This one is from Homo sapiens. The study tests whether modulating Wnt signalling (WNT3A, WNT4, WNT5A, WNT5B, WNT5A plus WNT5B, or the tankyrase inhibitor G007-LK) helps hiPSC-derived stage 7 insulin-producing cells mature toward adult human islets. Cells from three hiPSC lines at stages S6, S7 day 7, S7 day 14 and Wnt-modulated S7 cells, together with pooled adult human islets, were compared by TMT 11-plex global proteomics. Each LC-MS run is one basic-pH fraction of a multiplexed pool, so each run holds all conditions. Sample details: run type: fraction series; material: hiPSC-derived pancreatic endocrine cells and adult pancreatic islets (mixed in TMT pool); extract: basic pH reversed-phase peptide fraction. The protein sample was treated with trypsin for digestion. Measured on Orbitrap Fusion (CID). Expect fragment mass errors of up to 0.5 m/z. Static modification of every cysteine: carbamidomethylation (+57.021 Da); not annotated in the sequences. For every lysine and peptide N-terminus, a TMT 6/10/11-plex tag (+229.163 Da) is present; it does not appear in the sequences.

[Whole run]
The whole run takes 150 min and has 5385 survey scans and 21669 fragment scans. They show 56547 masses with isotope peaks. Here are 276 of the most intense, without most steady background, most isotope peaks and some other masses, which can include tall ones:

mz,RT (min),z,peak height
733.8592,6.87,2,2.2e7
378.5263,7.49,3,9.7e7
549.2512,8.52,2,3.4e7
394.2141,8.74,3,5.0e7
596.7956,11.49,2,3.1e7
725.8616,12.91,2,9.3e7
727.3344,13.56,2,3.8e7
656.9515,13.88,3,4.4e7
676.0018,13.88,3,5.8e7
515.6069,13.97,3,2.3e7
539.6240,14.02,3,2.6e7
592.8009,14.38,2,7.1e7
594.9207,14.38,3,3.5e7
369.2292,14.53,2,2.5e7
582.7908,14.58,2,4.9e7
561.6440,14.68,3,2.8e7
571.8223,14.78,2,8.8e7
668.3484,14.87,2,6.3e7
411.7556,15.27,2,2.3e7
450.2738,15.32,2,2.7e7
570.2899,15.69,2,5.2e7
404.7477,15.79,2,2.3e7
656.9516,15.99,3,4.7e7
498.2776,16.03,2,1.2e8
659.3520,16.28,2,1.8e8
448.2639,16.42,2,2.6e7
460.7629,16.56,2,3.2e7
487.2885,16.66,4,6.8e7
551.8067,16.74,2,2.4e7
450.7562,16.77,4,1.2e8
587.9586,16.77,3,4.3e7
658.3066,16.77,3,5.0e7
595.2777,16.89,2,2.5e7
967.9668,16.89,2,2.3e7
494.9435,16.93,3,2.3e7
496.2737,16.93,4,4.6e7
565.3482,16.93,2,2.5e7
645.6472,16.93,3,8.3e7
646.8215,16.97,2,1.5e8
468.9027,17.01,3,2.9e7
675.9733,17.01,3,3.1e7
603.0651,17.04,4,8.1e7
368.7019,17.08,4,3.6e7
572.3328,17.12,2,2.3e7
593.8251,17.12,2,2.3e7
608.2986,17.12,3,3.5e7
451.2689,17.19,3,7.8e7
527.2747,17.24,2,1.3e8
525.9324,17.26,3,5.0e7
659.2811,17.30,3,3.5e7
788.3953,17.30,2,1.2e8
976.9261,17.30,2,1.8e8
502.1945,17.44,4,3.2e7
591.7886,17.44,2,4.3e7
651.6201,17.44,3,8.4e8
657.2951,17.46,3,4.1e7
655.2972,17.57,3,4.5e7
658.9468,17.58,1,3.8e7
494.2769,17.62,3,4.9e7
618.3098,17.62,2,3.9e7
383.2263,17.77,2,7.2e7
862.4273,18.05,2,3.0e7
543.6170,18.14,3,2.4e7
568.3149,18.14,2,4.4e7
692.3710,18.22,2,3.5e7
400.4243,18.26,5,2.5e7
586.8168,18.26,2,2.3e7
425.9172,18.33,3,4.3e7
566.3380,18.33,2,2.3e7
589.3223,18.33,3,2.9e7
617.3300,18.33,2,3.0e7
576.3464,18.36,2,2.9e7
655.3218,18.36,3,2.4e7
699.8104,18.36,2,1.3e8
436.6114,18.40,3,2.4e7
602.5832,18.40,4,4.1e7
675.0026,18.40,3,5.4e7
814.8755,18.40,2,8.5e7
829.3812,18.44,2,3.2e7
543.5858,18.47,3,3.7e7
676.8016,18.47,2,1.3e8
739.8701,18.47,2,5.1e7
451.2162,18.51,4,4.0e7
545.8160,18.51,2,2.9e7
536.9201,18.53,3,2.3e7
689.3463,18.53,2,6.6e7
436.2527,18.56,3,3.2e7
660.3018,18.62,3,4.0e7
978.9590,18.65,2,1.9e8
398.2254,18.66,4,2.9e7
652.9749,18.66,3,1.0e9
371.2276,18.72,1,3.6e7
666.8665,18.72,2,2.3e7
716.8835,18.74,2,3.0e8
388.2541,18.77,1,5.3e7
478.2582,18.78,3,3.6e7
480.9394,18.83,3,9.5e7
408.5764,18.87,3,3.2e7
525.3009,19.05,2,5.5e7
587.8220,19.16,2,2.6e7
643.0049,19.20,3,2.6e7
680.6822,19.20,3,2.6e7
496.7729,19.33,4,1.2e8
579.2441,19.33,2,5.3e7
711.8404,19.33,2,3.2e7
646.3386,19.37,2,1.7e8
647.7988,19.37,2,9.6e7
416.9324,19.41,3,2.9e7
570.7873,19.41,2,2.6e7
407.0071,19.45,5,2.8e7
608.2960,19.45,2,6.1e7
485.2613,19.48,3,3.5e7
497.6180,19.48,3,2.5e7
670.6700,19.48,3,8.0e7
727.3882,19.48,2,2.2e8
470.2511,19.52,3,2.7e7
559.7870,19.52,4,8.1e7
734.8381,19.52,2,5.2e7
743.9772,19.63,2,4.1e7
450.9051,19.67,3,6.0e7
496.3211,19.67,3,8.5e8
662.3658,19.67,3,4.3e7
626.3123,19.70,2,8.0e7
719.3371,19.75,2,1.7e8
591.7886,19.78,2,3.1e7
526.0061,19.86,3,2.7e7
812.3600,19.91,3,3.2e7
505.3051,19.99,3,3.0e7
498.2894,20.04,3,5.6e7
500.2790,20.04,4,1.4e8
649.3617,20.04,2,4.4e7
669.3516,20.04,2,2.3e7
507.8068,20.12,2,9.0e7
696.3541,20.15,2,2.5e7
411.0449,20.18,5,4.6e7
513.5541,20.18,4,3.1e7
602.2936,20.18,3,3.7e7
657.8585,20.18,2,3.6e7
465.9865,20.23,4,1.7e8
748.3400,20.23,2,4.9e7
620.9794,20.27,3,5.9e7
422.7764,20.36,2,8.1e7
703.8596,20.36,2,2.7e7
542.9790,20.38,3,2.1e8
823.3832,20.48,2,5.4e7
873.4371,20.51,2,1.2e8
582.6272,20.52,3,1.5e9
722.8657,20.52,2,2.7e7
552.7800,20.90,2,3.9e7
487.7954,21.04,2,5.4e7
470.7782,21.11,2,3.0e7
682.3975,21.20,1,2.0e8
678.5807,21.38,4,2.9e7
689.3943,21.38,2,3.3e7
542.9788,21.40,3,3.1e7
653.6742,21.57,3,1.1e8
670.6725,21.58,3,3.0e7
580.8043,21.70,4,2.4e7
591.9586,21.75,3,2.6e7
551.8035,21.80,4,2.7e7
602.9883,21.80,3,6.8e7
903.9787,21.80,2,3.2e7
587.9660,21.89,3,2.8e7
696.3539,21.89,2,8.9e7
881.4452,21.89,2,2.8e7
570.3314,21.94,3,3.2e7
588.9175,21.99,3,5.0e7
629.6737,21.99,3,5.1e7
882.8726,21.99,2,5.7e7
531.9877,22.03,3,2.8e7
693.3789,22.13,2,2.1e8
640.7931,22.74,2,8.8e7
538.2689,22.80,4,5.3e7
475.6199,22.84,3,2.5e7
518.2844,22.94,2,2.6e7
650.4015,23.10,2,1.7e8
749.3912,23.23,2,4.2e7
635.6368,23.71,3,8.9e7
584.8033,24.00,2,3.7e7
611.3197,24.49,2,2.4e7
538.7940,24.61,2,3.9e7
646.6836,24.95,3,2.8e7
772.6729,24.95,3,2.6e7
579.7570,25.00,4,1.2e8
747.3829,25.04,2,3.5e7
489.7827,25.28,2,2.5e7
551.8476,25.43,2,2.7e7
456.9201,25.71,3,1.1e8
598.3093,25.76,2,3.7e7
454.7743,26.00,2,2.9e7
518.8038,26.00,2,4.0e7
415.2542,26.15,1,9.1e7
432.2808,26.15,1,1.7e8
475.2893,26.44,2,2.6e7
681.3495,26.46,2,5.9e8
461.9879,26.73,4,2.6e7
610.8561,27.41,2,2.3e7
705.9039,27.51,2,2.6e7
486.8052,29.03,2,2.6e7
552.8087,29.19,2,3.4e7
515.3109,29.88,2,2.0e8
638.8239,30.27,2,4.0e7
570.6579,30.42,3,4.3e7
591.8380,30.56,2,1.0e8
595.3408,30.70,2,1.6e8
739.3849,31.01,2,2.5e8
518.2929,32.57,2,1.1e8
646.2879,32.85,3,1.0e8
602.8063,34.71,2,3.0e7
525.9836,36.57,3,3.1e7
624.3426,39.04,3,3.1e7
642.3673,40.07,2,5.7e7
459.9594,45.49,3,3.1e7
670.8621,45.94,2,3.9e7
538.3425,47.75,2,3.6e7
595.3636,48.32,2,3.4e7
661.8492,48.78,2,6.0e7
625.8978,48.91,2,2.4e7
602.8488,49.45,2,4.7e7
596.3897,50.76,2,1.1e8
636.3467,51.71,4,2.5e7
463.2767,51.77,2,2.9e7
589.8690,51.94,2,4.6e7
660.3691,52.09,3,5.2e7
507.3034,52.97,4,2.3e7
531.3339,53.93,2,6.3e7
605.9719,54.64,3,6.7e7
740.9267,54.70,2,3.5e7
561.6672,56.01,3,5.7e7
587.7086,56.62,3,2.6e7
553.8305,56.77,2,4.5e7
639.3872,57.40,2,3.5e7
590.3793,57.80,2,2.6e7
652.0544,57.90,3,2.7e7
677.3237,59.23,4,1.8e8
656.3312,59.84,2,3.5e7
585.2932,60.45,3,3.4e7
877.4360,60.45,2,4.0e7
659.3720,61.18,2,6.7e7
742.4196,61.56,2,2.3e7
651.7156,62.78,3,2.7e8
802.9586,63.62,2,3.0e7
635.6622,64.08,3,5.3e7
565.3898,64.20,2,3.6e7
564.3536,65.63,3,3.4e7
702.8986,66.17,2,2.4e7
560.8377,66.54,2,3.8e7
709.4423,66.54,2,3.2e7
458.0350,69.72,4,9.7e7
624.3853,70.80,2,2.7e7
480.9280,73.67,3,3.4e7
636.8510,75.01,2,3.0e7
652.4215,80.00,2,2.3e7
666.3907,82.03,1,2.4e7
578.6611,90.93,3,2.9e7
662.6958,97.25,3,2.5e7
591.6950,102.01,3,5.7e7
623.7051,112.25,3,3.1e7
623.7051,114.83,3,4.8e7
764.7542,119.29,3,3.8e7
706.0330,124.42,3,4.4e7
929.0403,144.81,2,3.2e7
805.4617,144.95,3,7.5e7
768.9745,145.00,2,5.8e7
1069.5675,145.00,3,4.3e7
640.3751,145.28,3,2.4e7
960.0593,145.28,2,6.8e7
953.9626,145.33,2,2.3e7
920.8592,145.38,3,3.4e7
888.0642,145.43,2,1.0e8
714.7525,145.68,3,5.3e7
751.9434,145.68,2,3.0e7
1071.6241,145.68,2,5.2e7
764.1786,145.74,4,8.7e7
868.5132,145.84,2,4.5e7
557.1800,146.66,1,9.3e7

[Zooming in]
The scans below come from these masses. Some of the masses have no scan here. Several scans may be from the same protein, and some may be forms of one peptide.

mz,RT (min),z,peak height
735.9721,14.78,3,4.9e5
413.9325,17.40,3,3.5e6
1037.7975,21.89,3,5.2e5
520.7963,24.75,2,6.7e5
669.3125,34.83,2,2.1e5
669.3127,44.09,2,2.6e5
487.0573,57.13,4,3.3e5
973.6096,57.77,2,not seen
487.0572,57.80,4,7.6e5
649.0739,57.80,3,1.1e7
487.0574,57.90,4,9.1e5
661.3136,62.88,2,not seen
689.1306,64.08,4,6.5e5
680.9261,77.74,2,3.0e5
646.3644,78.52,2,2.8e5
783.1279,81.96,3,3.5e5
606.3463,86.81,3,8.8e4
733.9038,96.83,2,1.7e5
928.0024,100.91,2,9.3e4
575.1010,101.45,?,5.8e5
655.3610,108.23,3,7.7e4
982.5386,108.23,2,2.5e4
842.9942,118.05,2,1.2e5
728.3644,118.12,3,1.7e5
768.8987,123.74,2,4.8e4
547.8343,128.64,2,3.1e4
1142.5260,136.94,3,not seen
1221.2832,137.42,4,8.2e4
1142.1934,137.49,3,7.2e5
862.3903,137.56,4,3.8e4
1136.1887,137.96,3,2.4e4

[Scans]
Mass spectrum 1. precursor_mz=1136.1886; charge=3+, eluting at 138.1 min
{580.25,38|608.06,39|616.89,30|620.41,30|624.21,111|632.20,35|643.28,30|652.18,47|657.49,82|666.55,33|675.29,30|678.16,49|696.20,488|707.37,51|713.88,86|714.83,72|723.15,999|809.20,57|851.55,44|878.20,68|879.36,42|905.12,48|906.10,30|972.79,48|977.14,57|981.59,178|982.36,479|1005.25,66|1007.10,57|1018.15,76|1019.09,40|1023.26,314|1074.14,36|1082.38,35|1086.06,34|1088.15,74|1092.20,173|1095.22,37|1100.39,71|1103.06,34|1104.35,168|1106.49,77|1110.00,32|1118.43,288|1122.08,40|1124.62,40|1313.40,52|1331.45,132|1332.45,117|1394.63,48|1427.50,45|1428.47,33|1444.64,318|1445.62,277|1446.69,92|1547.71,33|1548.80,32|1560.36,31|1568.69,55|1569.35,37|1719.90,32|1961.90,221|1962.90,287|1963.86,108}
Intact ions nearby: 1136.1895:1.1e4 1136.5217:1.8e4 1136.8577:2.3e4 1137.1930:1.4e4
Ion assignments:
| m/z | ion |
|---|---|
| 707.37 | y6 |
| 878.20 | y8 +GN |
| 1007.10 | y9 +E |
| 1444.64 | y13 |
| 723.15 | y13(2+) |
| 1088.15 | y20(2+) |
| 643.28 | b4 |
| 905.12 | b6 +FD |
| 1018.15 | b7 +L |
| 1331.45 | b10 +LTV |
| 1547.71 | b12 +SE |
| 982.36 | b16(2+) |
| 1104.35 | y10-H2O |
| 1427.50 | y13-NH3 |
| 1313.40 | b10-H2O |
| 972.79 | b16-H2O(2+) |
| 879.36 | y8 iso1 |
| 906.10 | b6 iso1 |
| 1019.09 | b7 iso1 |
| 1332.45 | b10 iso1 |
| 1428.47 | y13-NH3 iso1 |
| 1445.62 | y13 iso1 |
| 1548.80 | b12 iso1 |
Call: D[-18.0106]NSDFDLLTVSETANEPPQDEGNSFNSPR
ID confidence: 10%
Other contenders: DNSD[-18.0106]FDLLTVSETANEPPQDEGNSFNSPR (confidence 10%); DNSDFD[-18.0106]LLTVSETANEPPQDEGNSFNSPR (confidence 5%); DNS[-18.0106]DFDLLTVSETANEPPQDEGNSFNSPR (confidence 5%)
Source protein: Eukaryotic translation initiation factor 3 subunit D (EIF3D, O15371), if the peptide is right

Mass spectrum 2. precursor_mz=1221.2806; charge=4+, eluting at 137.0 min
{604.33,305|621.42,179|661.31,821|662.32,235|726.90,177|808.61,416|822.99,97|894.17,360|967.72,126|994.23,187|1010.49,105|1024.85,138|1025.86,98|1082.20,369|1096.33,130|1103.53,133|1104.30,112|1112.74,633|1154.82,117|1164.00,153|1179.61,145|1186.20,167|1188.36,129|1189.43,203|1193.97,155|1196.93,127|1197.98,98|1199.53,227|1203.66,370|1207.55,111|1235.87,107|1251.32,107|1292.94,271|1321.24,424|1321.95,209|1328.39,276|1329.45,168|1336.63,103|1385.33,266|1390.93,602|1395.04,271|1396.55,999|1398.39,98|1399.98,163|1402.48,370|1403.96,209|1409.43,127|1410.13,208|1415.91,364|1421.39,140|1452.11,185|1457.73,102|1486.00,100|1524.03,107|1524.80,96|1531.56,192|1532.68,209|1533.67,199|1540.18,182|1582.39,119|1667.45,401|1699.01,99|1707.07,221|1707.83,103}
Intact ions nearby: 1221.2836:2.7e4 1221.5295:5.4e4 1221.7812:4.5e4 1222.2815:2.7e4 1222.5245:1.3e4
Ion assignments: no ion series assigned
Call: unassigned

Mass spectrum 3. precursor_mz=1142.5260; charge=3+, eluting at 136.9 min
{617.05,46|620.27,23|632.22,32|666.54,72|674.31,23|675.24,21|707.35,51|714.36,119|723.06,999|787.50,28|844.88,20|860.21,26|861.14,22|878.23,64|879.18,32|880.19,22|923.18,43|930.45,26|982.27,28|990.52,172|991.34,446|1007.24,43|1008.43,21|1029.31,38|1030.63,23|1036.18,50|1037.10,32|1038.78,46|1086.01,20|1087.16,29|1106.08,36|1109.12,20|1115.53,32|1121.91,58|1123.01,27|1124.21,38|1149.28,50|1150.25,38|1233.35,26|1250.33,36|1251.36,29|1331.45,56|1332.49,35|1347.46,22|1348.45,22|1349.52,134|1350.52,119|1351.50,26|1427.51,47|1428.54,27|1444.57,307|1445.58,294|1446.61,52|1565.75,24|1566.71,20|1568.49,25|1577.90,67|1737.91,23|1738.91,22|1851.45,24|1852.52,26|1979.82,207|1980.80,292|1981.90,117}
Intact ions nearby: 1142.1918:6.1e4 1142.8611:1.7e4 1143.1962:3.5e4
Ion assignments:
| m/z | ion |
|---|---|
| 620.27 | y5 |
| 707.35 | y6 +S |
| 878.23 | y8 +GN |
| 1007.24 | y9 +E |
| 1347.46 | y12 +PQD |
| 674.31 | y12(2+) |
| 1444.57 | y13 +P |
| 723.06 | y13(2+) |
| 930.45 | y17(2+) |
| 923.18 | b6 |
| 1036.18 | b7 +L |
| 1149.28 | b8 +L |
| 1349.52 | b10 +TV |
| 1565.75 | b12 +SE |
| 1980.80 | b16 |
| 991.34 | b16(2+) |
| 1427.51 | y13-NH3 |
| 1331.45 | b10-H2O |
| 879.18 | y8 iso1 |
| 1008.43 | y9 iso1 |
| 1037.10 | b7 iso1 |
| 1150.25 | b8 iso1 |
| 1348.45 | y12 iso1 |
| 1350.52 | b10 iso1 |
| 1428.54 | y13-NH3 iso1 |
| 1445.58 | y13 iso1 |
| 1566.71 | b12 iso1 |
| 1981.90 | b16 iso1 |
Call: DNSDFDLLTVSETANEPPQDEGNSFNSPR picked at isotope +1
ID confidence: 75%
Other contenders: DNSDFDLLTVSETAN[+0.9840]EPPQDEGNSFNSPR (confidence 10%)
Source protein: Eukaryotic translation initiation factor 3 subunit D (EIF3D, O15371)

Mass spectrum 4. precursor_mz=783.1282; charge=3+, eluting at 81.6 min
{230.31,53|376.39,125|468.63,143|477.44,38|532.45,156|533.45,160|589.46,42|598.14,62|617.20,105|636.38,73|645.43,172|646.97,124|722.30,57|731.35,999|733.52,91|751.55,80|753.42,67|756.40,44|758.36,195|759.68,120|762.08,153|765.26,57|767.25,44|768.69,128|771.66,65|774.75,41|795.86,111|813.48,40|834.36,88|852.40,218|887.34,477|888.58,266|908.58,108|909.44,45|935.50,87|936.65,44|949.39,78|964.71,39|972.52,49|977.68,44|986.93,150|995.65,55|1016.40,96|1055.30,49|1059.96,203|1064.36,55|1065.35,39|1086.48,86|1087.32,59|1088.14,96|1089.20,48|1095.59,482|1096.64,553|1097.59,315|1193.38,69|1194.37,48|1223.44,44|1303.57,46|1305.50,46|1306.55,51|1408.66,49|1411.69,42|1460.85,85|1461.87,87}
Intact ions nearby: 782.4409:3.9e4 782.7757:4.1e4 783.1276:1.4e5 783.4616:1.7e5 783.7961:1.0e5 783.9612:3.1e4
Ion assignments:
| m/z | ion |
|---|---|
| 376.39 | y1 +K |
| 733.52 | y2 +K |
| 834.36 | y3 +T |
| 935.50 | y4 +T |
| 468.63 | y4(2+) |
| 646.97 | y7(2+) +VEE |
| 1460.85 | y9 +PA |
| 731.35 | y9(2+) |
| 795.86 | y10(2+) +E |
| 852.40 | y11(2+) +L |
| 908.58 | y12(2+) +L |
| 972.52 | y13(2+) +Q |
| 1016.40 | y14(2+) +S |
| 532.45 | b3 +SSQ |
| 645.43 | b4 +L |
| 758.36 | b5 +L |
| 887.34 | b6 +E |
| 986.93 | b14(2+) |
| 977.68 | b14-H2O(2+) |
| 936.65 | y4 iso1 |
| 1461.87 | y9 iso1 |
Call: SSQLLEPAVEETTKK
ID confidence: 99%
Other contenders: none
Source protein: Protein ELYS (AHCTF1, Q8WYP5)

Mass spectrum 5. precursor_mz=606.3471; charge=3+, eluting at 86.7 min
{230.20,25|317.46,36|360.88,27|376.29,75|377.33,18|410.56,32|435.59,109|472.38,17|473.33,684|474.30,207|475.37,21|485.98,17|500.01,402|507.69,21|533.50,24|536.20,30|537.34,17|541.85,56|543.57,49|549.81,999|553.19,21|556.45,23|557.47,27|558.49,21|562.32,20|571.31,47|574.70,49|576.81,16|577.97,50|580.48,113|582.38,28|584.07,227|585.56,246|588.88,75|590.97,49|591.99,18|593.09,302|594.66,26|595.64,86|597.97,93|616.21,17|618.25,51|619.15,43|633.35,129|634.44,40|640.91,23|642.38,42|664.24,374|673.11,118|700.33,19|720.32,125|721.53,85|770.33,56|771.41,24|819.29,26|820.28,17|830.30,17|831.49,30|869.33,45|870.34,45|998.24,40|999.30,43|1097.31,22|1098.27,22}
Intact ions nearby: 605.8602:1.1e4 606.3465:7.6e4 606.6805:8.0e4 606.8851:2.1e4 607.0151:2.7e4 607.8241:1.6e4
Ion assignments:
| m/z | ion |
|---|---|
| 376.29 | y1 +K |
| 473.33 | y2 +P |
| 633.35 | y3 +C |
| 720.32 | y4 +S |
| 642.38 | b4 |
| 435.59 | b6(2+) +QV |
| 500.01 | b7(2+) +E |
| 549.81 | b8(2+) +V |
| 593.09 | b9(2+) +S |
| 673.11 | b10(2+) +C |
| 584.07 | b9-H2O(2+) |
| 377.33 | y1 iso1 |
| 474.30 | y2 iso1 |
| 634.44 | y3 iso1 |
Call: EALVQVEVSCPK
ID confidence: 99%
Other contenders: none
Source protein: Transformation/transcription domain-associated protein (TRRAP, Q9Y4A5)

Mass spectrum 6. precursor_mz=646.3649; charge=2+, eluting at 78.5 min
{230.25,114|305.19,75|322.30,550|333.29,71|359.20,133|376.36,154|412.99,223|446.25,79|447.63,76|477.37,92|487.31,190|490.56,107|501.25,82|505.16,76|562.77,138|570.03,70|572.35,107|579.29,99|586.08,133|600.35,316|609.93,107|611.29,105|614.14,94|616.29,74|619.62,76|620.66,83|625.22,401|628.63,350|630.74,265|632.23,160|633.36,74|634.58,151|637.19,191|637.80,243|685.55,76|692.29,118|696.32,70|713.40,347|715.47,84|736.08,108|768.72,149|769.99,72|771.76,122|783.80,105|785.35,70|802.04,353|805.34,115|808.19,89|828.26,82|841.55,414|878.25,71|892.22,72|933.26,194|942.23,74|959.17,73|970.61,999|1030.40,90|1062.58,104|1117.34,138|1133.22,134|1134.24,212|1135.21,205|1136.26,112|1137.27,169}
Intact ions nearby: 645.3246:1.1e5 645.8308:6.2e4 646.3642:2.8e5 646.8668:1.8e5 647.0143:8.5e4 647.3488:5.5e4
Ion assignments:
| m/z | ion |
|---|---|
| 322.30 | y2 +FR |
| 579.29 | y4 +QE |
| 692.29 | y5 +L |
| 805.34 | y6 +L |
| 359.20 | b1 +E |
| 487.31 | b2 +Q |
| 600.35 | b3 +L |
| 713.40 | b4 +L |
| 841.55 | b5 +Q |
| 970.61 | b6 +E |
| 305.19 | y2-NH3 |
| 696.32 | b4-NH3 |
| 572.35 | a3 |
| 685.55 | a4 |
| 637.19 | parent-H2O(2+) |
Call: EQLLQEFR
ID confidence: 99%
Other contenders: none
Source protein: Myomegalin (PDE4DIP, Q5VU43)

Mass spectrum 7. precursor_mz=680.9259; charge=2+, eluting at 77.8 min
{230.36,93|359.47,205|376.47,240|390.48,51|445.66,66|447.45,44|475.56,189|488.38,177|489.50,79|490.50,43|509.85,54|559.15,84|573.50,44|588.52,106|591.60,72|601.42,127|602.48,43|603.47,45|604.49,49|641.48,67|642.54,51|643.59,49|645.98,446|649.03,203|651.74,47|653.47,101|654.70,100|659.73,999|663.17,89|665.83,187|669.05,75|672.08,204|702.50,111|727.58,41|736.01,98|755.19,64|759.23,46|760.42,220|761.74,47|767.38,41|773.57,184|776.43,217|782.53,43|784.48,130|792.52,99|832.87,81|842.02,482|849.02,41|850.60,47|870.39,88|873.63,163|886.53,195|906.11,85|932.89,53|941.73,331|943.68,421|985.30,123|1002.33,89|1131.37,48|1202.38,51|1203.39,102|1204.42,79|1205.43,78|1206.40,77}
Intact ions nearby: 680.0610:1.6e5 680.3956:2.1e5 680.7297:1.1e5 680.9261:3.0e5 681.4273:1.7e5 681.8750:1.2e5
Ion assignments:
| m/z | ion |
|---|---|
| 376.47 | y1 +K |
| 475.56 | y2 +V |
| 588.52 | y3 +I |
| 659.73 | y4 +A |
| 760.42 | y5 +T |
| 873.63 | y6 +I |
| 488.38 | b2 +EE |
| 601.42 | b3 +I |
| 702.50 | b4 +T |
| 773.57 | b5 +A |
| 886.53 | b6 +I |
| 641.48 | y4-H2O |
| 573.50 | a3 |
| 359.47 | b1 or y1-NH3 |
| 672.08 | parent-H2O(2+) |
| 489.50 | b2 iso1 |
| 602.48 | b3 iso1 |
Call: EEITAIVK
ID confidence: 99%
Other contenders: none
Source protein: Arf-GAP with Rho-GAP domain, ANK repeat and PH domain-containing protein 1 (ARAP1, Q96P48)

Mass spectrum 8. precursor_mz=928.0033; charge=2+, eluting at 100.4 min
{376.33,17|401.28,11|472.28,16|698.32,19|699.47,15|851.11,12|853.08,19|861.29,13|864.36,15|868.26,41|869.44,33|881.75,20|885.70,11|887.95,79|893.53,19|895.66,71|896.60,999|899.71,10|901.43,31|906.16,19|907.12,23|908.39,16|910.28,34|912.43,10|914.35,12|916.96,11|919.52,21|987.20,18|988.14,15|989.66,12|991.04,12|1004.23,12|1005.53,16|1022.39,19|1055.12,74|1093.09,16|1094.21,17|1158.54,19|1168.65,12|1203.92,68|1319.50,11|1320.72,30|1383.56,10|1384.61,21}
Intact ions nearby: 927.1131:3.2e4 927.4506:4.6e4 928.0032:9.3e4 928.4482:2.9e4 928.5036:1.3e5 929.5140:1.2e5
Ion assignments:
| m/z | ion |
|---|---|
| 868.26 | b7 |
Call: GNAPEGLPQLM[+15.9949]EVVR
ID confidence: 90%
Other contenders: none
Source protein: CCR4-NOT transcription complex subunit 1 (CNOT1, A5YKK6)

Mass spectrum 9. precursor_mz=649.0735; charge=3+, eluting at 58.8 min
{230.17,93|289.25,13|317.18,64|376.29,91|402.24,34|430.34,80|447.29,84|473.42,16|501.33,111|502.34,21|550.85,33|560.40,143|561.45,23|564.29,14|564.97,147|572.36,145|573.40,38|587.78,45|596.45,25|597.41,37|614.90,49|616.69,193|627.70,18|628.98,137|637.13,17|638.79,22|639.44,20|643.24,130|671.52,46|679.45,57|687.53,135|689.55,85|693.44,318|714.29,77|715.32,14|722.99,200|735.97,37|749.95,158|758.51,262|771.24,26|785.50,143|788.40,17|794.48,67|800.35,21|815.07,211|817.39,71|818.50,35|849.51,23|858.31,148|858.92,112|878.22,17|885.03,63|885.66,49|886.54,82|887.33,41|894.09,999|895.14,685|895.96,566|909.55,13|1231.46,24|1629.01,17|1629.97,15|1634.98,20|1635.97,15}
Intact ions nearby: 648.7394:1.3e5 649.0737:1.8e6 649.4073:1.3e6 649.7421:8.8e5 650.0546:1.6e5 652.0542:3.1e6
Ion assignments:
| m/z | ion |
|---|---|
| 376.29 | y1 +K |
| 447.29 | y2 +A |
| 560.40 | y3 +L |
| 689.55 | y4 +E |
| 817.39 | y5 +Q |
| 587.78 | y6(2+) +K |
| 616.69 | y7(2+) +G |
| 687.53 | y9(2+) +AA |
| 722.99 | y10(2+) +A |
| 758.51 | y11(2+) +A |
| 1629.01 | y12 +L |
| 815.07 | y12(2+) |
| 317.18 | b1 +S |
| 430.34 | b2 +L |
| 501.33 | b3 +A |
| 572.36 | b4 +A |
| 564.97 | b8(2+) |
| 628.98 | b9(2+) +Q |
| 693.44 | b10(2+) +E |
| 785.50 | b12(2+) +LA |
| 671.52 | y4-H2O |
| 289.25 | a1 |
| 402.24 | a2 |
| 502.34 | b3 iso1 |
| 561.45 | y3 iso1 |
| 573.40 | b4 iso1 |
| 818.50 | y5 iso1 |
| 1629.97 | y12 iso1 |
Call: SLAAAAGKQELAK
ID confidence: 99%
Other contenders: none
Source protein: Somatostatin (SST, P61278)

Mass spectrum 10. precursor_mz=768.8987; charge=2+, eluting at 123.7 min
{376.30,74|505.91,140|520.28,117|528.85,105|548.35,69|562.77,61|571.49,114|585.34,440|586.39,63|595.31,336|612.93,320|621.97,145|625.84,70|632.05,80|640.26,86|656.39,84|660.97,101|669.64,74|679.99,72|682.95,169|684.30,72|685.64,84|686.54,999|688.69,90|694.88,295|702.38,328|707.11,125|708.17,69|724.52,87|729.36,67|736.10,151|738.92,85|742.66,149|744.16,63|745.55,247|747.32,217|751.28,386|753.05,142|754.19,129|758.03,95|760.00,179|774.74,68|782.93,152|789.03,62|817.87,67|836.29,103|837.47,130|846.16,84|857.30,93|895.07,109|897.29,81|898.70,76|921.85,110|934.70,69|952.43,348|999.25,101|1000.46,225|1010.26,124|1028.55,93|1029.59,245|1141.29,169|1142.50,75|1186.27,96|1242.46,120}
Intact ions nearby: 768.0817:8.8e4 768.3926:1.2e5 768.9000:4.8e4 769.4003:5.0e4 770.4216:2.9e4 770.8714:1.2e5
Ion assignments:
| m/z | ion |
|---|---|
| 640.26 | y5 |
| 952.43 | y8 +PTN |
| 585.34 | b3 +QQV |
| 897.29 | b6 +PTN |
| 1010.26 | b7 +L |
| 1242.46 | b9 +MT |
| 760.00 | parent-H2O(2+) |
| 586.39 | b3 iso1 |
Call: QQVPTNLMTFE
ID confidence: 98%
Other contenders: none
Source protein: Ras-specific guanine nucleotide-releasing factor RalGPS2 (RALGPS2, Q86X27)

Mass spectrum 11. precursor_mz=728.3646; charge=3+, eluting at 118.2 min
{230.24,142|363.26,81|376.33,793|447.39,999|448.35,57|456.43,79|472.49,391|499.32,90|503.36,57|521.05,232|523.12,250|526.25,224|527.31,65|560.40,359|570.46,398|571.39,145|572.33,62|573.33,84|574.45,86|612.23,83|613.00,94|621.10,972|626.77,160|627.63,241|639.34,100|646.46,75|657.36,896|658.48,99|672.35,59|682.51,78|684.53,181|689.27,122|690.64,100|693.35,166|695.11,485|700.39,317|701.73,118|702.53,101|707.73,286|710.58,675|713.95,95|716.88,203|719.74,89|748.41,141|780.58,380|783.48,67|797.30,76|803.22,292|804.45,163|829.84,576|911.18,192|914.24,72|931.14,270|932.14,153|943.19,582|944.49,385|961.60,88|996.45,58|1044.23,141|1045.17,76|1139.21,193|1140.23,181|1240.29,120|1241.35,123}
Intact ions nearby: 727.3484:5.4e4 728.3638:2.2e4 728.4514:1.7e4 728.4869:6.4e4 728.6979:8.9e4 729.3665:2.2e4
Ion assignments:
| m/z | ion |
|---|---|
| 363.26 | y3 +TSR |
| 526.25 | y4 +Y |
| 689.27 | y5 +Y |
| 803.22 | y6 +N |
| 931.14 | y7 +Q |
| 1044.23 | y8 +I |
| 523.12 | y8(2+) |
| 1240.29 | y10 +PV |
| 621.10 | y10(2+) |
| 943.19 | b5 |
| 1139.21 | b7 +PV |
| 570.46 | b7(2+) |
| 626.77 | b8(2+) +I |
| 690.64 | b9(2+) +Q |
| 829.84 | b11(2+) +NY |
| 911.18 | b12(2+) +Y |
| 961.60 | b13(2+) +T |
| 914.24 | y7-NH3 |
| 693.35 | y11-H2O(2+) |
| 527.31 | y4 iso1 |
| 932.14 | y7 iso1 |
| 1045.17 | y8 iso1 |
Call: LCYNYPVIQNYYTSR
ID confidence: 99%
Other contenders: none
Source protein: Protein ELYS (AHCTF1, Q8WYP5)

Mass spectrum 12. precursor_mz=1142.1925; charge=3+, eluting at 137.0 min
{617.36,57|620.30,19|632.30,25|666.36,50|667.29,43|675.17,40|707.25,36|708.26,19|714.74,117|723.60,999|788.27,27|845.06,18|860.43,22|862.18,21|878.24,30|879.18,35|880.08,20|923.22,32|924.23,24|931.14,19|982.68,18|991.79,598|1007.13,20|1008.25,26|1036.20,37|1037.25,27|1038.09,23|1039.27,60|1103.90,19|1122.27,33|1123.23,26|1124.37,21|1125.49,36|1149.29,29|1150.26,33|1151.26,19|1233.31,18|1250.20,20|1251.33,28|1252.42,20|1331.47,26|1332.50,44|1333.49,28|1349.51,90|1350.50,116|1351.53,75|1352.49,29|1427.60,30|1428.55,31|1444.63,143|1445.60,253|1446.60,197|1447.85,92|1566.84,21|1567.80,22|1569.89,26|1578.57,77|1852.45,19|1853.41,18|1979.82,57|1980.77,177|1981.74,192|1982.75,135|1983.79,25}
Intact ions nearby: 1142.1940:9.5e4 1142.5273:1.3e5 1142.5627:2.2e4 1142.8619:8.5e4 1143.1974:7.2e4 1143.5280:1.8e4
Ion assignments:
| m/z | ion |
|---|---|
| 707.25 | y6 |
| 878.24 | y8 +GN |
| 1122.27 | y10 +DE |
| 1444.63 | y13 +PPQ |
| 923.22 | b6 |
| 1036.20 | b7 +L |
| 1149.29 | b8 +L |
| 1349.51 | b10 +TV |
| 1980.77 | b16 |
| 1039.27 | b17(2+) +P |
| 1331.47 | b10-H2O |
| 1332.50 | b10-NH3 |
| 1350.50 | b23-H2O(2+) |
| 708.26 | y6 iso1 |
| 924.23 | b6 iso1 |
| 1037.25 | b7 iso1 |
| 1123.23 | y10 iso1 |
| 1333.49 | b10-NH3 iso1 |
| 1981.74 | b16 iso1 |
Call: DNSDFDLLTVSETANEPPQDEGNSFNSPR
ID confidence: 90%
Other contenders: none
Source protein: Eukaryotic translation initiation factor 3 subunit D (EIF3D, O15371)

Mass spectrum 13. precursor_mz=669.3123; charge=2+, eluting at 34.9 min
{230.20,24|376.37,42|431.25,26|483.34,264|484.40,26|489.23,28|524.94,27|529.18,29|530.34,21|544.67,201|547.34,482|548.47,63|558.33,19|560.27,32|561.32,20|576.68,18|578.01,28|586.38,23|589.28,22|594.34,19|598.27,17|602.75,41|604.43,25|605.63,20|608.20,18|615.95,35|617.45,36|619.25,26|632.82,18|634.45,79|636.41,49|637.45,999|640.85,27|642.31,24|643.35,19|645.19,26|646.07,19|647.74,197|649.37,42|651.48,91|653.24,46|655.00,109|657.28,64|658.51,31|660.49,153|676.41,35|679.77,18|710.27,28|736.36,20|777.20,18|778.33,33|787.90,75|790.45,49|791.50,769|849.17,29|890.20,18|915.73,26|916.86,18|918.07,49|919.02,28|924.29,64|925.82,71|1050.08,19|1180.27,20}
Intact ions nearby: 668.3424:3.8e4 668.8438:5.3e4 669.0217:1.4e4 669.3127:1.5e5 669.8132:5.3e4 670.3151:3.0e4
Ion assignments:
| m/z | ion |
|---|---|
| 791.50 | y7 |
| 489.23 | y8(2+) +W |
| 676.41 | b3 +MWE |
| 547.34 | y5 or b2 |
| 660.49 | parent-H2O(2+) |
Call: MWEDPM[+15.9949]GAR
ID confidence: 85%
Other contenders: none
Source protein: A-kinase anchor protein 8-like (AKAP8L, Q9ULX6)

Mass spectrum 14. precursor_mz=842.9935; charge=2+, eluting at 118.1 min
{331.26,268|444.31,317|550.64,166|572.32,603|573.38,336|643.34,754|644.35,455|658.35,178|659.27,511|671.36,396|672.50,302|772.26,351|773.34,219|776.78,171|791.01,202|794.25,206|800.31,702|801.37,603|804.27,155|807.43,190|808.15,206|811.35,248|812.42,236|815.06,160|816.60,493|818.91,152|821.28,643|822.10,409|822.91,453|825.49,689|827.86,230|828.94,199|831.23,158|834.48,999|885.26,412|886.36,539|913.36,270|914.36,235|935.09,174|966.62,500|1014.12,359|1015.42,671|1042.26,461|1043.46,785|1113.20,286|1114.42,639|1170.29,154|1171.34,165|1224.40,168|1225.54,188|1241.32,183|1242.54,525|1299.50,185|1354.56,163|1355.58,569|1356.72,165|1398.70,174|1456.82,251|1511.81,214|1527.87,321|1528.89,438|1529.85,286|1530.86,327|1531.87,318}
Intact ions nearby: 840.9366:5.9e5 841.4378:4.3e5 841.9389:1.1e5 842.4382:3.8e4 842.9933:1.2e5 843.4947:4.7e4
Ion assignments:
| m/z | ion |
|---|---|
| 643.34 | y6 |
| 772.26 | y7 +E |
| 885.26 | y8 +L |
| 1014.12 | y9 +E |
| 1241.32 | y11 +QV |
| 1354.56 | y12 +L |
| 331.26 | b1 +T |
| 444.31 | b2 +L |
| 572.32 | b3 +Q |
| 671.36 | b4 +V |
| 800.31 | b5 +E |
| 913.36 | b6 +L |
| 1042.26 | b7 +E |
| 1170.29 | b9 +GA |
| 773.34 | y7 iso1 |
Call: TLQVELEGAQVLR
ID confidence: 99%
Other contenders: none
Source protein: Myomegalin (PDE4DIP, Q5VU43)

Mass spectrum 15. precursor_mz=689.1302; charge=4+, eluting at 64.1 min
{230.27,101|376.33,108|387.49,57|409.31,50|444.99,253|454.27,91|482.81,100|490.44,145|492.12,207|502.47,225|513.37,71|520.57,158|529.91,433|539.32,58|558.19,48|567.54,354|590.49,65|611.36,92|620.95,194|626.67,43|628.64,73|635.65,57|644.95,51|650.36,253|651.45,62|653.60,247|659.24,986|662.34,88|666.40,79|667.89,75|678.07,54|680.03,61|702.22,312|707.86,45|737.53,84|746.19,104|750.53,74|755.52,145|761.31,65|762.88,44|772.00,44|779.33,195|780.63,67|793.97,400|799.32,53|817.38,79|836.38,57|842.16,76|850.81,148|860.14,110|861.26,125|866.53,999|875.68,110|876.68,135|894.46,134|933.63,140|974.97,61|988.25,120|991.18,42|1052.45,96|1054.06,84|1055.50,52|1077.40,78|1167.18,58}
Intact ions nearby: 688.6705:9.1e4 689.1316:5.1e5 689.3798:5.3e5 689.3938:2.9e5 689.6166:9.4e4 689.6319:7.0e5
Ion assignments:
| m/z | ion |
|---|---|
| 376.33 | y1 +K |
| 490.44 | y2 +N |
| 650.36 | y3 +C |
| 779.33 | y4 +E |
| 894.46 | y5 +D |
| 933.63 | y11(2+) |
| 991.18 | y12(2+) +D |
| 1055.50 | y13(2+) +E |
| 387.49 | b3(2+) +KGE |
| 444.99 | b4(2+) +D |
| 502.47 | b5(2+) +D |
| 737.53 | b7(2+) +KL |
| 492.12 | b7(3+) |
| 793.97 | b8(2+) +I |
| 529.91 | b8(3+) |
| 850.81 | b9(2+) +L |
| 567.54 | b9(3+) |
| 620.95 | b10(3+) +C |
| 988.25 | b11(2+) +D |
| 659.24 | b11(3+) |
| 1052.45 | b12(2+) +E |
| 702.22 | b12(3+) |
| 761.31 | y4-H2O |
| 755.52 | b3-H2O |
| 651.45 | y3 iso1 |
Call: KGEDDKLILCDECNK
ID confidence: 99%
Other contenders: none
Source protein: Tyrosine-protein kinase BAZ1B (BAZ1B, Q9UIG0)

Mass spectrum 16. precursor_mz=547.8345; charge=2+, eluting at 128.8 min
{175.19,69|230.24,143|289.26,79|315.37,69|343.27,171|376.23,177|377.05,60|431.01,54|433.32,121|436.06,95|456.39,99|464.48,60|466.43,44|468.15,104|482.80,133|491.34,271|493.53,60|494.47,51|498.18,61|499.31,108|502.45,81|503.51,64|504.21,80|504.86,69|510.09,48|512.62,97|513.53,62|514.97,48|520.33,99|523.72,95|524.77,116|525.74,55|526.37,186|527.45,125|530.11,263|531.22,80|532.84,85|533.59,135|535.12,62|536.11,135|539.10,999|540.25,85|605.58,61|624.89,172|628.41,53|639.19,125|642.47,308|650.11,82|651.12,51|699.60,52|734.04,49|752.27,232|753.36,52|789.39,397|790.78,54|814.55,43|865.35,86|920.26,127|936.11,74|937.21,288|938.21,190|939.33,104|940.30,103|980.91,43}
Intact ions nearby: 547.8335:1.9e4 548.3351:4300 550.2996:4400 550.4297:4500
Ion assignments:
| m/z | ion |
|---|---|
| 175.19 | y1 +R |
| 639.19 | y5 |
| 752.27 | y6 +I |
| 343.27 | b1 +L |
| 456.39 | b2 +I |
| 642.47 | b4 +SV |
| 789.39 | b5 +F |
| 920.26 | b6 +M |
| 436.06 | y3-NH3 |
| 535.12 | y4-NH3 |
| 539.10 | parent-H2O(2+) |
| 753.36 | y6 iso1 |
Call: LISVFMR
ID confidence: 95%
Other contenders: none
Source protein: Transformation/transcription domain-associated protein (TRRAP, Q9Y4A5)

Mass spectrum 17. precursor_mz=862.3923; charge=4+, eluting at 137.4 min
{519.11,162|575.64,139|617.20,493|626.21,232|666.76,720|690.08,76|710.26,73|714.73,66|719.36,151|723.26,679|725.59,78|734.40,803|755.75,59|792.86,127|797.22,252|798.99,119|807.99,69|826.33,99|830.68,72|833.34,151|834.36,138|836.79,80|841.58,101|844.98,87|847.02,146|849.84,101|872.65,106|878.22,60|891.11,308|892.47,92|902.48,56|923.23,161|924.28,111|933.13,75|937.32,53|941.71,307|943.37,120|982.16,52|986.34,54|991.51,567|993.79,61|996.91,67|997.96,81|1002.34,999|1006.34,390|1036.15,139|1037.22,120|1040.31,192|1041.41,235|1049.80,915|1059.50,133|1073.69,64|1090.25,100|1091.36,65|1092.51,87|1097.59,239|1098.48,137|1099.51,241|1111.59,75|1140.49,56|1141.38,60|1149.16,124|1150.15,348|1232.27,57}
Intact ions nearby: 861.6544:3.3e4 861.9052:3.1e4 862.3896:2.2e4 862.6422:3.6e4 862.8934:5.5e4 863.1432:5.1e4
Ion assignments:
| m/z | ion |
|---|---|
| 878.22 | y8 |
| 891.11 | y16(2+) |
| 941.71 | y17(2+) +T |
| 1006.34 | y18(2+) +E |
| 1049.80 | y19(2+) +S |
| 923.23 | b6 |
| 1002.34 | b16(2+) |
| 1090.25 | b18-H2O(2+) or y20-H2O(2+) |
| 924.28 | b6 iso1 |
Call: DNSDFDLLTVSETANEPPQDEGNSFNSPR + a sodium ion in place of a proton (+21.982 Da) (site open)
ID confidence: 40%
Other contenders: none
Source protein: Eukaryotic translation initiation factor 3 subunit D (EIF3D, O15371), if the peptide is right

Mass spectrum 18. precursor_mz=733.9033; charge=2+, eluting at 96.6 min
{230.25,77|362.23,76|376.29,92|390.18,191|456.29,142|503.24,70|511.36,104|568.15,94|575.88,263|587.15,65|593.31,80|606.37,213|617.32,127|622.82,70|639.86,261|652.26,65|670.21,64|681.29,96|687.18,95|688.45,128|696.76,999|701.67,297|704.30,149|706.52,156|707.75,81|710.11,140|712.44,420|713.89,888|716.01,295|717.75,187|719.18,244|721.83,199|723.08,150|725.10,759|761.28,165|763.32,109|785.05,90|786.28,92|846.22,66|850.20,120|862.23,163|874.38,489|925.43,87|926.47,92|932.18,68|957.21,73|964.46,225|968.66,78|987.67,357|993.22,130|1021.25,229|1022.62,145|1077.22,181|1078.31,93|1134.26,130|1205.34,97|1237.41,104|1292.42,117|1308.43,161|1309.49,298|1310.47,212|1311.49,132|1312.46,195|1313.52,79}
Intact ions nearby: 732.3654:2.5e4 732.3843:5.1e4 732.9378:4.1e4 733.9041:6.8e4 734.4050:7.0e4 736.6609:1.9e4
Ion assignments:
| m/z | ion |
|---|---|
| 593.31 | y5 |
| 706.52 | y6 +L |
| 763.32 | y7 +G |
| 964.46 | y9 +NS |
| 390.18 | b1 +C |
| 503.24 | b2 +L |
| 617.32 | b3 +N |
| 704.30 | b4 +S |
| 761.28 | b5 +G |
| 874.38 | b6 +L |
| 987.67 | b7 +L |
| 687.18 | b4-NH3 |
| 362.23 | a1 |
| 725.10 | parent-H2O(2+) |
Call: CLNSGLLFASR
ID confidence: 99%
Other contenders: none
Source protein: Sphingomyelin phosphodiesterase 3 (SMPD3, Q9NY59)

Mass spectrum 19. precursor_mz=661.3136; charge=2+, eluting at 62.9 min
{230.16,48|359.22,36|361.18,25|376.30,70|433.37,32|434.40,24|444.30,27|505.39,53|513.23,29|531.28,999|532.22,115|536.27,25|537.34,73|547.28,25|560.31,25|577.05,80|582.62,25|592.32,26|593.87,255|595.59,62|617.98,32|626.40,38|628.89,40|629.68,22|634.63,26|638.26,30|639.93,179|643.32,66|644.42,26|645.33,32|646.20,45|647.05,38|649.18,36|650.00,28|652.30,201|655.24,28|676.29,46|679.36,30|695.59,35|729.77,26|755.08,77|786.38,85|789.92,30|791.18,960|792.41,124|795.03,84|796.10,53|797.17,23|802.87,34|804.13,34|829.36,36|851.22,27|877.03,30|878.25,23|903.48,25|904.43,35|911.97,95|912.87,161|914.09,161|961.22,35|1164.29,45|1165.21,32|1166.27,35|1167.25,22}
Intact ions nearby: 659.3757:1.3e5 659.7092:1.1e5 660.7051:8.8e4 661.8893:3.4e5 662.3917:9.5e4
Ion assignments:
| m/z | ion |
|---|---|
| 531.28 | y5 |
| 646.20 | y6 +D |
| 961.22 | y8 +WE |
| 361.18 | b1 +M |
| 547.28 | b2 +W |
| 676.29 | b3 +E |
| 791.18 | b4 +D |
| 652.30 | parent-H2O(2+) |
| 532.22 | y5 iso1 |
Call: MWEDPMGAR
ID confidence: 90%
Other contenders: none
Source protein: A-kinase anchor protein 8-like (AKAP8L, Q9ULX6)

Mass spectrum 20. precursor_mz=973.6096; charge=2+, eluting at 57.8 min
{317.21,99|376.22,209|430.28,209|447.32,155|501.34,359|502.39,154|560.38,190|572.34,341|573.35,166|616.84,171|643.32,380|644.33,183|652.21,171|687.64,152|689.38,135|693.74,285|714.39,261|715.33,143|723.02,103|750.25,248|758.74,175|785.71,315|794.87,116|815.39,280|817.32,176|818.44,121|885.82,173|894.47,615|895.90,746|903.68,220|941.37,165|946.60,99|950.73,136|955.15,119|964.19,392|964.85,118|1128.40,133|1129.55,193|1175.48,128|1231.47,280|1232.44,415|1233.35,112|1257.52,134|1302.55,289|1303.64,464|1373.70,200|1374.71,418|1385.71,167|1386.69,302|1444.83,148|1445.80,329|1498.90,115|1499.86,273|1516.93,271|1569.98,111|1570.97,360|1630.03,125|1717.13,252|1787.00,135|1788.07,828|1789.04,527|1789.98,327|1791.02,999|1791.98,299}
Ion assignments:
| m/z | ion |
|---|---|
| 376.22 | y1 +K |
| 447.32 | y2 +A |
| 560.38 | y3 +L |
| 689.38 | y4 +E |
| 817.32 | y5 +Q |
| 1302.55 | y8 +AGK |
| 652.21 | y8(2+) |
| 1373.70 | y9 +A |
| 687.64 | y9(2+) |
| 1444.83 | y10 +A |
| 723.02 | y10(2+) |
| 758.74 | y11(2+) +A |
| 317.21 | b1 +S |
| 430.28 | b2 +L |
| 501.34 | b3 +A |
| 572.34 | b4 +A |
| 643.32 | b5 +A |
| 714.39 | b6 +A |
| 1385.71 | b10 |
| 1498.90 | b11 +L |
| 1569.98 | b12 +A |
| 785.71 | b12(2+) |
| 964.19 | parent-H2O(2+) |
| 964.85 | parent-NH3(2+) |
| 502.39 | b3 iso1 |
| 573.35 | b4 iso1 |
| 644.33 | b5 iso1 |
| 715.33 | b6 iso1 |
Call: SLAAAAGKQELAK picked at isotope +1
ID confidence: 98%
Other contenders: none
Source protein: Somatostatin (SST, P61278)

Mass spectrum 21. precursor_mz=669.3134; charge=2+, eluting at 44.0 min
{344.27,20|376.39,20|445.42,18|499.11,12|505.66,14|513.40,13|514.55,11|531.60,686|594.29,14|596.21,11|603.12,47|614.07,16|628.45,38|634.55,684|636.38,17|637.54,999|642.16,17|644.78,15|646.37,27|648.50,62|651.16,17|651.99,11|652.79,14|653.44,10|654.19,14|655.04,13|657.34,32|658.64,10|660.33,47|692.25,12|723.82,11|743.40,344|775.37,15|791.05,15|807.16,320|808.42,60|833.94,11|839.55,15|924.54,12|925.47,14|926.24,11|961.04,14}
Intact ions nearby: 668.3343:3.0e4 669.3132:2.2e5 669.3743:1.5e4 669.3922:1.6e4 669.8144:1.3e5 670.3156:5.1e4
Relative to scan 19, the neutral mass is about 16.00 Da heavier. The peaks in common include that scan's y5 and y6. Shifted by that mass: scan 19's b4 to 807.16.
Ion assignments:
| m/z | ion |
|---|---|
| 531.60 | y5 |
| 646.37 | y6 +D |
| 807.16 | b4 |
| 628.45 | y6-H2O |
| 660.33 | parent-H2O(2+) |
Call: M[+15.9949]WEDPMGAR
ID confidence: 95%
Other contenders: none
Source protein: A-kinase anchor protein 8-like (AKAP8L, Q9ULX6)

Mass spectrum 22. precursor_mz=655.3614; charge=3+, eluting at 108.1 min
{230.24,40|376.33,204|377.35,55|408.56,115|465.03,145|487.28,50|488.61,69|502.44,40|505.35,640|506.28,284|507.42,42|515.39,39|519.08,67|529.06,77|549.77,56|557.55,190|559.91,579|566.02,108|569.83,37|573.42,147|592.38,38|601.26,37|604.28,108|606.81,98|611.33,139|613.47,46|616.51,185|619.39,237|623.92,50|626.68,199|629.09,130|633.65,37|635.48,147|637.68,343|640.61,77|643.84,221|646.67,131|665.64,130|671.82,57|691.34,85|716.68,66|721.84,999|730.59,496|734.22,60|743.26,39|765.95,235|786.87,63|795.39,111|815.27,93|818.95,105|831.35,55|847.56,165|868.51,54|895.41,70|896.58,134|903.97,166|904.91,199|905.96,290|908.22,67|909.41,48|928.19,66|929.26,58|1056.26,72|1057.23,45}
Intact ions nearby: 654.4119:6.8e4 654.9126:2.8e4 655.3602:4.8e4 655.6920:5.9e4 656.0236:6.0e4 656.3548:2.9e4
Ion assignments:
| m/z | ion |
|---|---|
| 376.33 | y1 +K |
| 505.35 | y2 +E |
| 604.28 | y3 +V |
| 691.34 | y4 +S |
| 515.39 | b3 +LAT |
| 815.27 | b5 +WN |
| 465.03 | b6(2+) +L |
| 557.55 | b8(2+) +QG |
| 637.68 | b9(2+) +C |
| 730.59 | b11(2+) +SV |
| 795.39 | b12(2+) +E |
| 721.84 | b11-H2O(2+) |
| 377.35 | y1 iso1 |
| 506.28 | y2 iso1 |
Call: LATWNLQGCSVEK
ID confidence: 90%
Other contenders: none
Source protein: Endonuclease/exonuclease/phosphatase family domain-containing protein 1 (EEPD1, Q7L9B9)

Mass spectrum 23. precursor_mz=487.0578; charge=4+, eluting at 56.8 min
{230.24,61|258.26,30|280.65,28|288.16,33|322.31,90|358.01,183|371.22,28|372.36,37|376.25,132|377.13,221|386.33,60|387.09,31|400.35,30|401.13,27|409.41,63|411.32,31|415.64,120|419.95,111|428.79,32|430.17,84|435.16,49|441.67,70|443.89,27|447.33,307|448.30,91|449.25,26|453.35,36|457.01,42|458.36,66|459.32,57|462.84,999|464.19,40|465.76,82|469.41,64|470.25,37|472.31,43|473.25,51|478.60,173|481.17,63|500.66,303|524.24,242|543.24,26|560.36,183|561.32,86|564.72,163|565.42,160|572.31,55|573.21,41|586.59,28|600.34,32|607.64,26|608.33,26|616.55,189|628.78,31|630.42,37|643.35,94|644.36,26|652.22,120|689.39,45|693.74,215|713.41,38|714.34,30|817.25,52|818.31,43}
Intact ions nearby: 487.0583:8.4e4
The same neutral mass as scan 9, at another charge, but 2 min earlier. Recurring here: that scan's b4, b8(2+), b10(2+), y1, y2, y3, y4 and y7(2+).
Ion assignments:
| m/z | ion |
|---|---|
| 376.25 | y1 +K |
| 447.33 | y2 +A |
| 560.36 | y3 +L |
| 689.39 | y4 +E |
| 616.55 | y7(2+) +GKQ |
| 652.22 | y8(2+) +A |
| 430.17 | b2 +SL |
| 572.31 | b4 +AA |
| 643.35 | b5 +A |
| 322.31 | b5(2+) |
| 358.01 | b6(2+) +A |
| 564.72 | b8(2+) +GK |
| 693.74 | b10(2+) +QE |
| 448.30 | y2 iso1 |
| 561.32 | y3 iso1 |
| 644.36 | b5 iso1 |
Call: SLAAAAGKQELAK
ID confidence: 99%
Other contenders: none
Source protein: Somatostatin (SST, P61278)

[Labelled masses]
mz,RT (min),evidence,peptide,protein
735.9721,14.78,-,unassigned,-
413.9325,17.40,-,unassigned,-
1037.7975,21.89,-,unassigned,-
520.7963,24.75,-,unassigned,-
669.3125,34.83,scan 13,MWEDPM[+15.9949]GAR,AKAP8L
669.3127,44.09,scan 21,M[+15.9949]WEDPMGAR,AKAP8L
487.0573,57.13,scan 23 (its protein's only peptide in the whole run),SLAAAAGKQELAK,SST (rests on one peptide)
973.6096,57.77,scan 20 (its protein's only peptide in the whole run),SLAAAAGKQELAK picked at isotope +1,SST (rests on one peptide)
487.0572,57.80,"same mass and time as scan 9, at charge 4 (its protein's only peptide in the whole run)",SLAAAAGKQELAK,SST (rests on one peptide)
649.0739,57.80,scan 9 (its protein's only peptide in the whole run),SLAAAAGKQELAK,SST (rests on one peptide)
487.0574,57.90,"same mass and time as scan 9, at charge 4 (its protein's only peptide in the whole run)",SLAAAAGKQELAK,SST (rests on one peptide)
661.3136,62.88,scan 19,MWEDPMGAR,AKAP8L
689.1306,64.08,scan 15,KGEDDKLILCDECNK,BAZ1B
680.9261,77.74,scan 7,EEITAIVK,ARAP1
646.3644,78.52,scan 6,EQLLQEFR,PDE4DIP
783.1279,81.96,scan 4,SSQLLEPAVEETTKK,AHCTF1
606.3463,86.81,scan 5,EALVQVEVSCPK,TRRAP
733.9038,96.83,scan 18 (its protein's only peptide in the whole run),CLNSGLLFASR,SMPD3 (rests on one peptide)
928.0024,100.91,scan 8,GNAPEGLPQLM[+15.9949]EVVR,CNOT1
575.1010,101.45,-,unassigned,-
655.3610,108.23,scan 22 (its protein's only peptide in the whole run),LATWNLQGCSVEK,EEPD1 (rests on one peptide)
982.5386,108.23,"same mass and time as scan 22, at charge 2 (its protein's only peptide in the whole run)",LATWNLQGCSVEK,EEPD1 (rests on one peptide)
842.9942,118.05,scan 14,TLQVELEGAQVLR,PDE4DIP
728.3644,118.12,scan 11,LCYNYPVIQNYYTSR,AHCTF1
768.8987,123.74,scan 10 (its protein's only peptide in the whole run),QQVPTNLMTFE,RALGPS2 (rests on one peptide)
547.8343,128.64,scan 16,LISVFMR,TRRAP
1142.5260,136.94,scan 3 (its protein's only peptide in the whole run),DNSDFDLLTVSETANEPPQDEGNSFNSPR picked at isotope +1 (modification uncertain),EIF3D (rests on one peptide)
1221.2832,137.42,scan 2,unassigned,-
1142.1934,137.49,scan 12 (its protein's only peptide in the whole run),DNSDFDLLTVSETANEPPQDEGNSFNSPR,EIF3D (rests on one peptide)
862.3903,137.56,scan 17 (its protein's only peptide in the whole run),"DNSDFDLLTVSETANEPPQDEGNSFNSPR, carrying a sodium ion in place of a proton (+21.982 Da) at an undetermined site (only a guess)","EIF3D, if the peptide is right (rests on one peptide)"
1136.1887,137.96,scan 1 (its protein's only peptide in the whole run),D[-18.0106]NSDFDLLTVSETANEPPQDEGNSFNSPR (only a guess),"EIF3D, if the peptide is right (rests on one peptide)"

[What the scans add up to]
- Scans 4 and 11: 2 peptides of Protein ELYS (AHCTF1, Q8WYP5). These scans cover residues 692-706 and 1846-1860 of its 2266 residues.
- Scans 5 and 16: 2 peptides of Transformation/transcription domain-associated protein (TRRAP, Q9Y4A5). These scans cover residues 2289-2295 and 2867-2878 of its 3859 residues.
- Scans 6 and 14: 2 peptides of Myomegalin (PDE4DIP, Q5VU43). These scans cover residues 447-454 and 902-914 of its 2346 residues.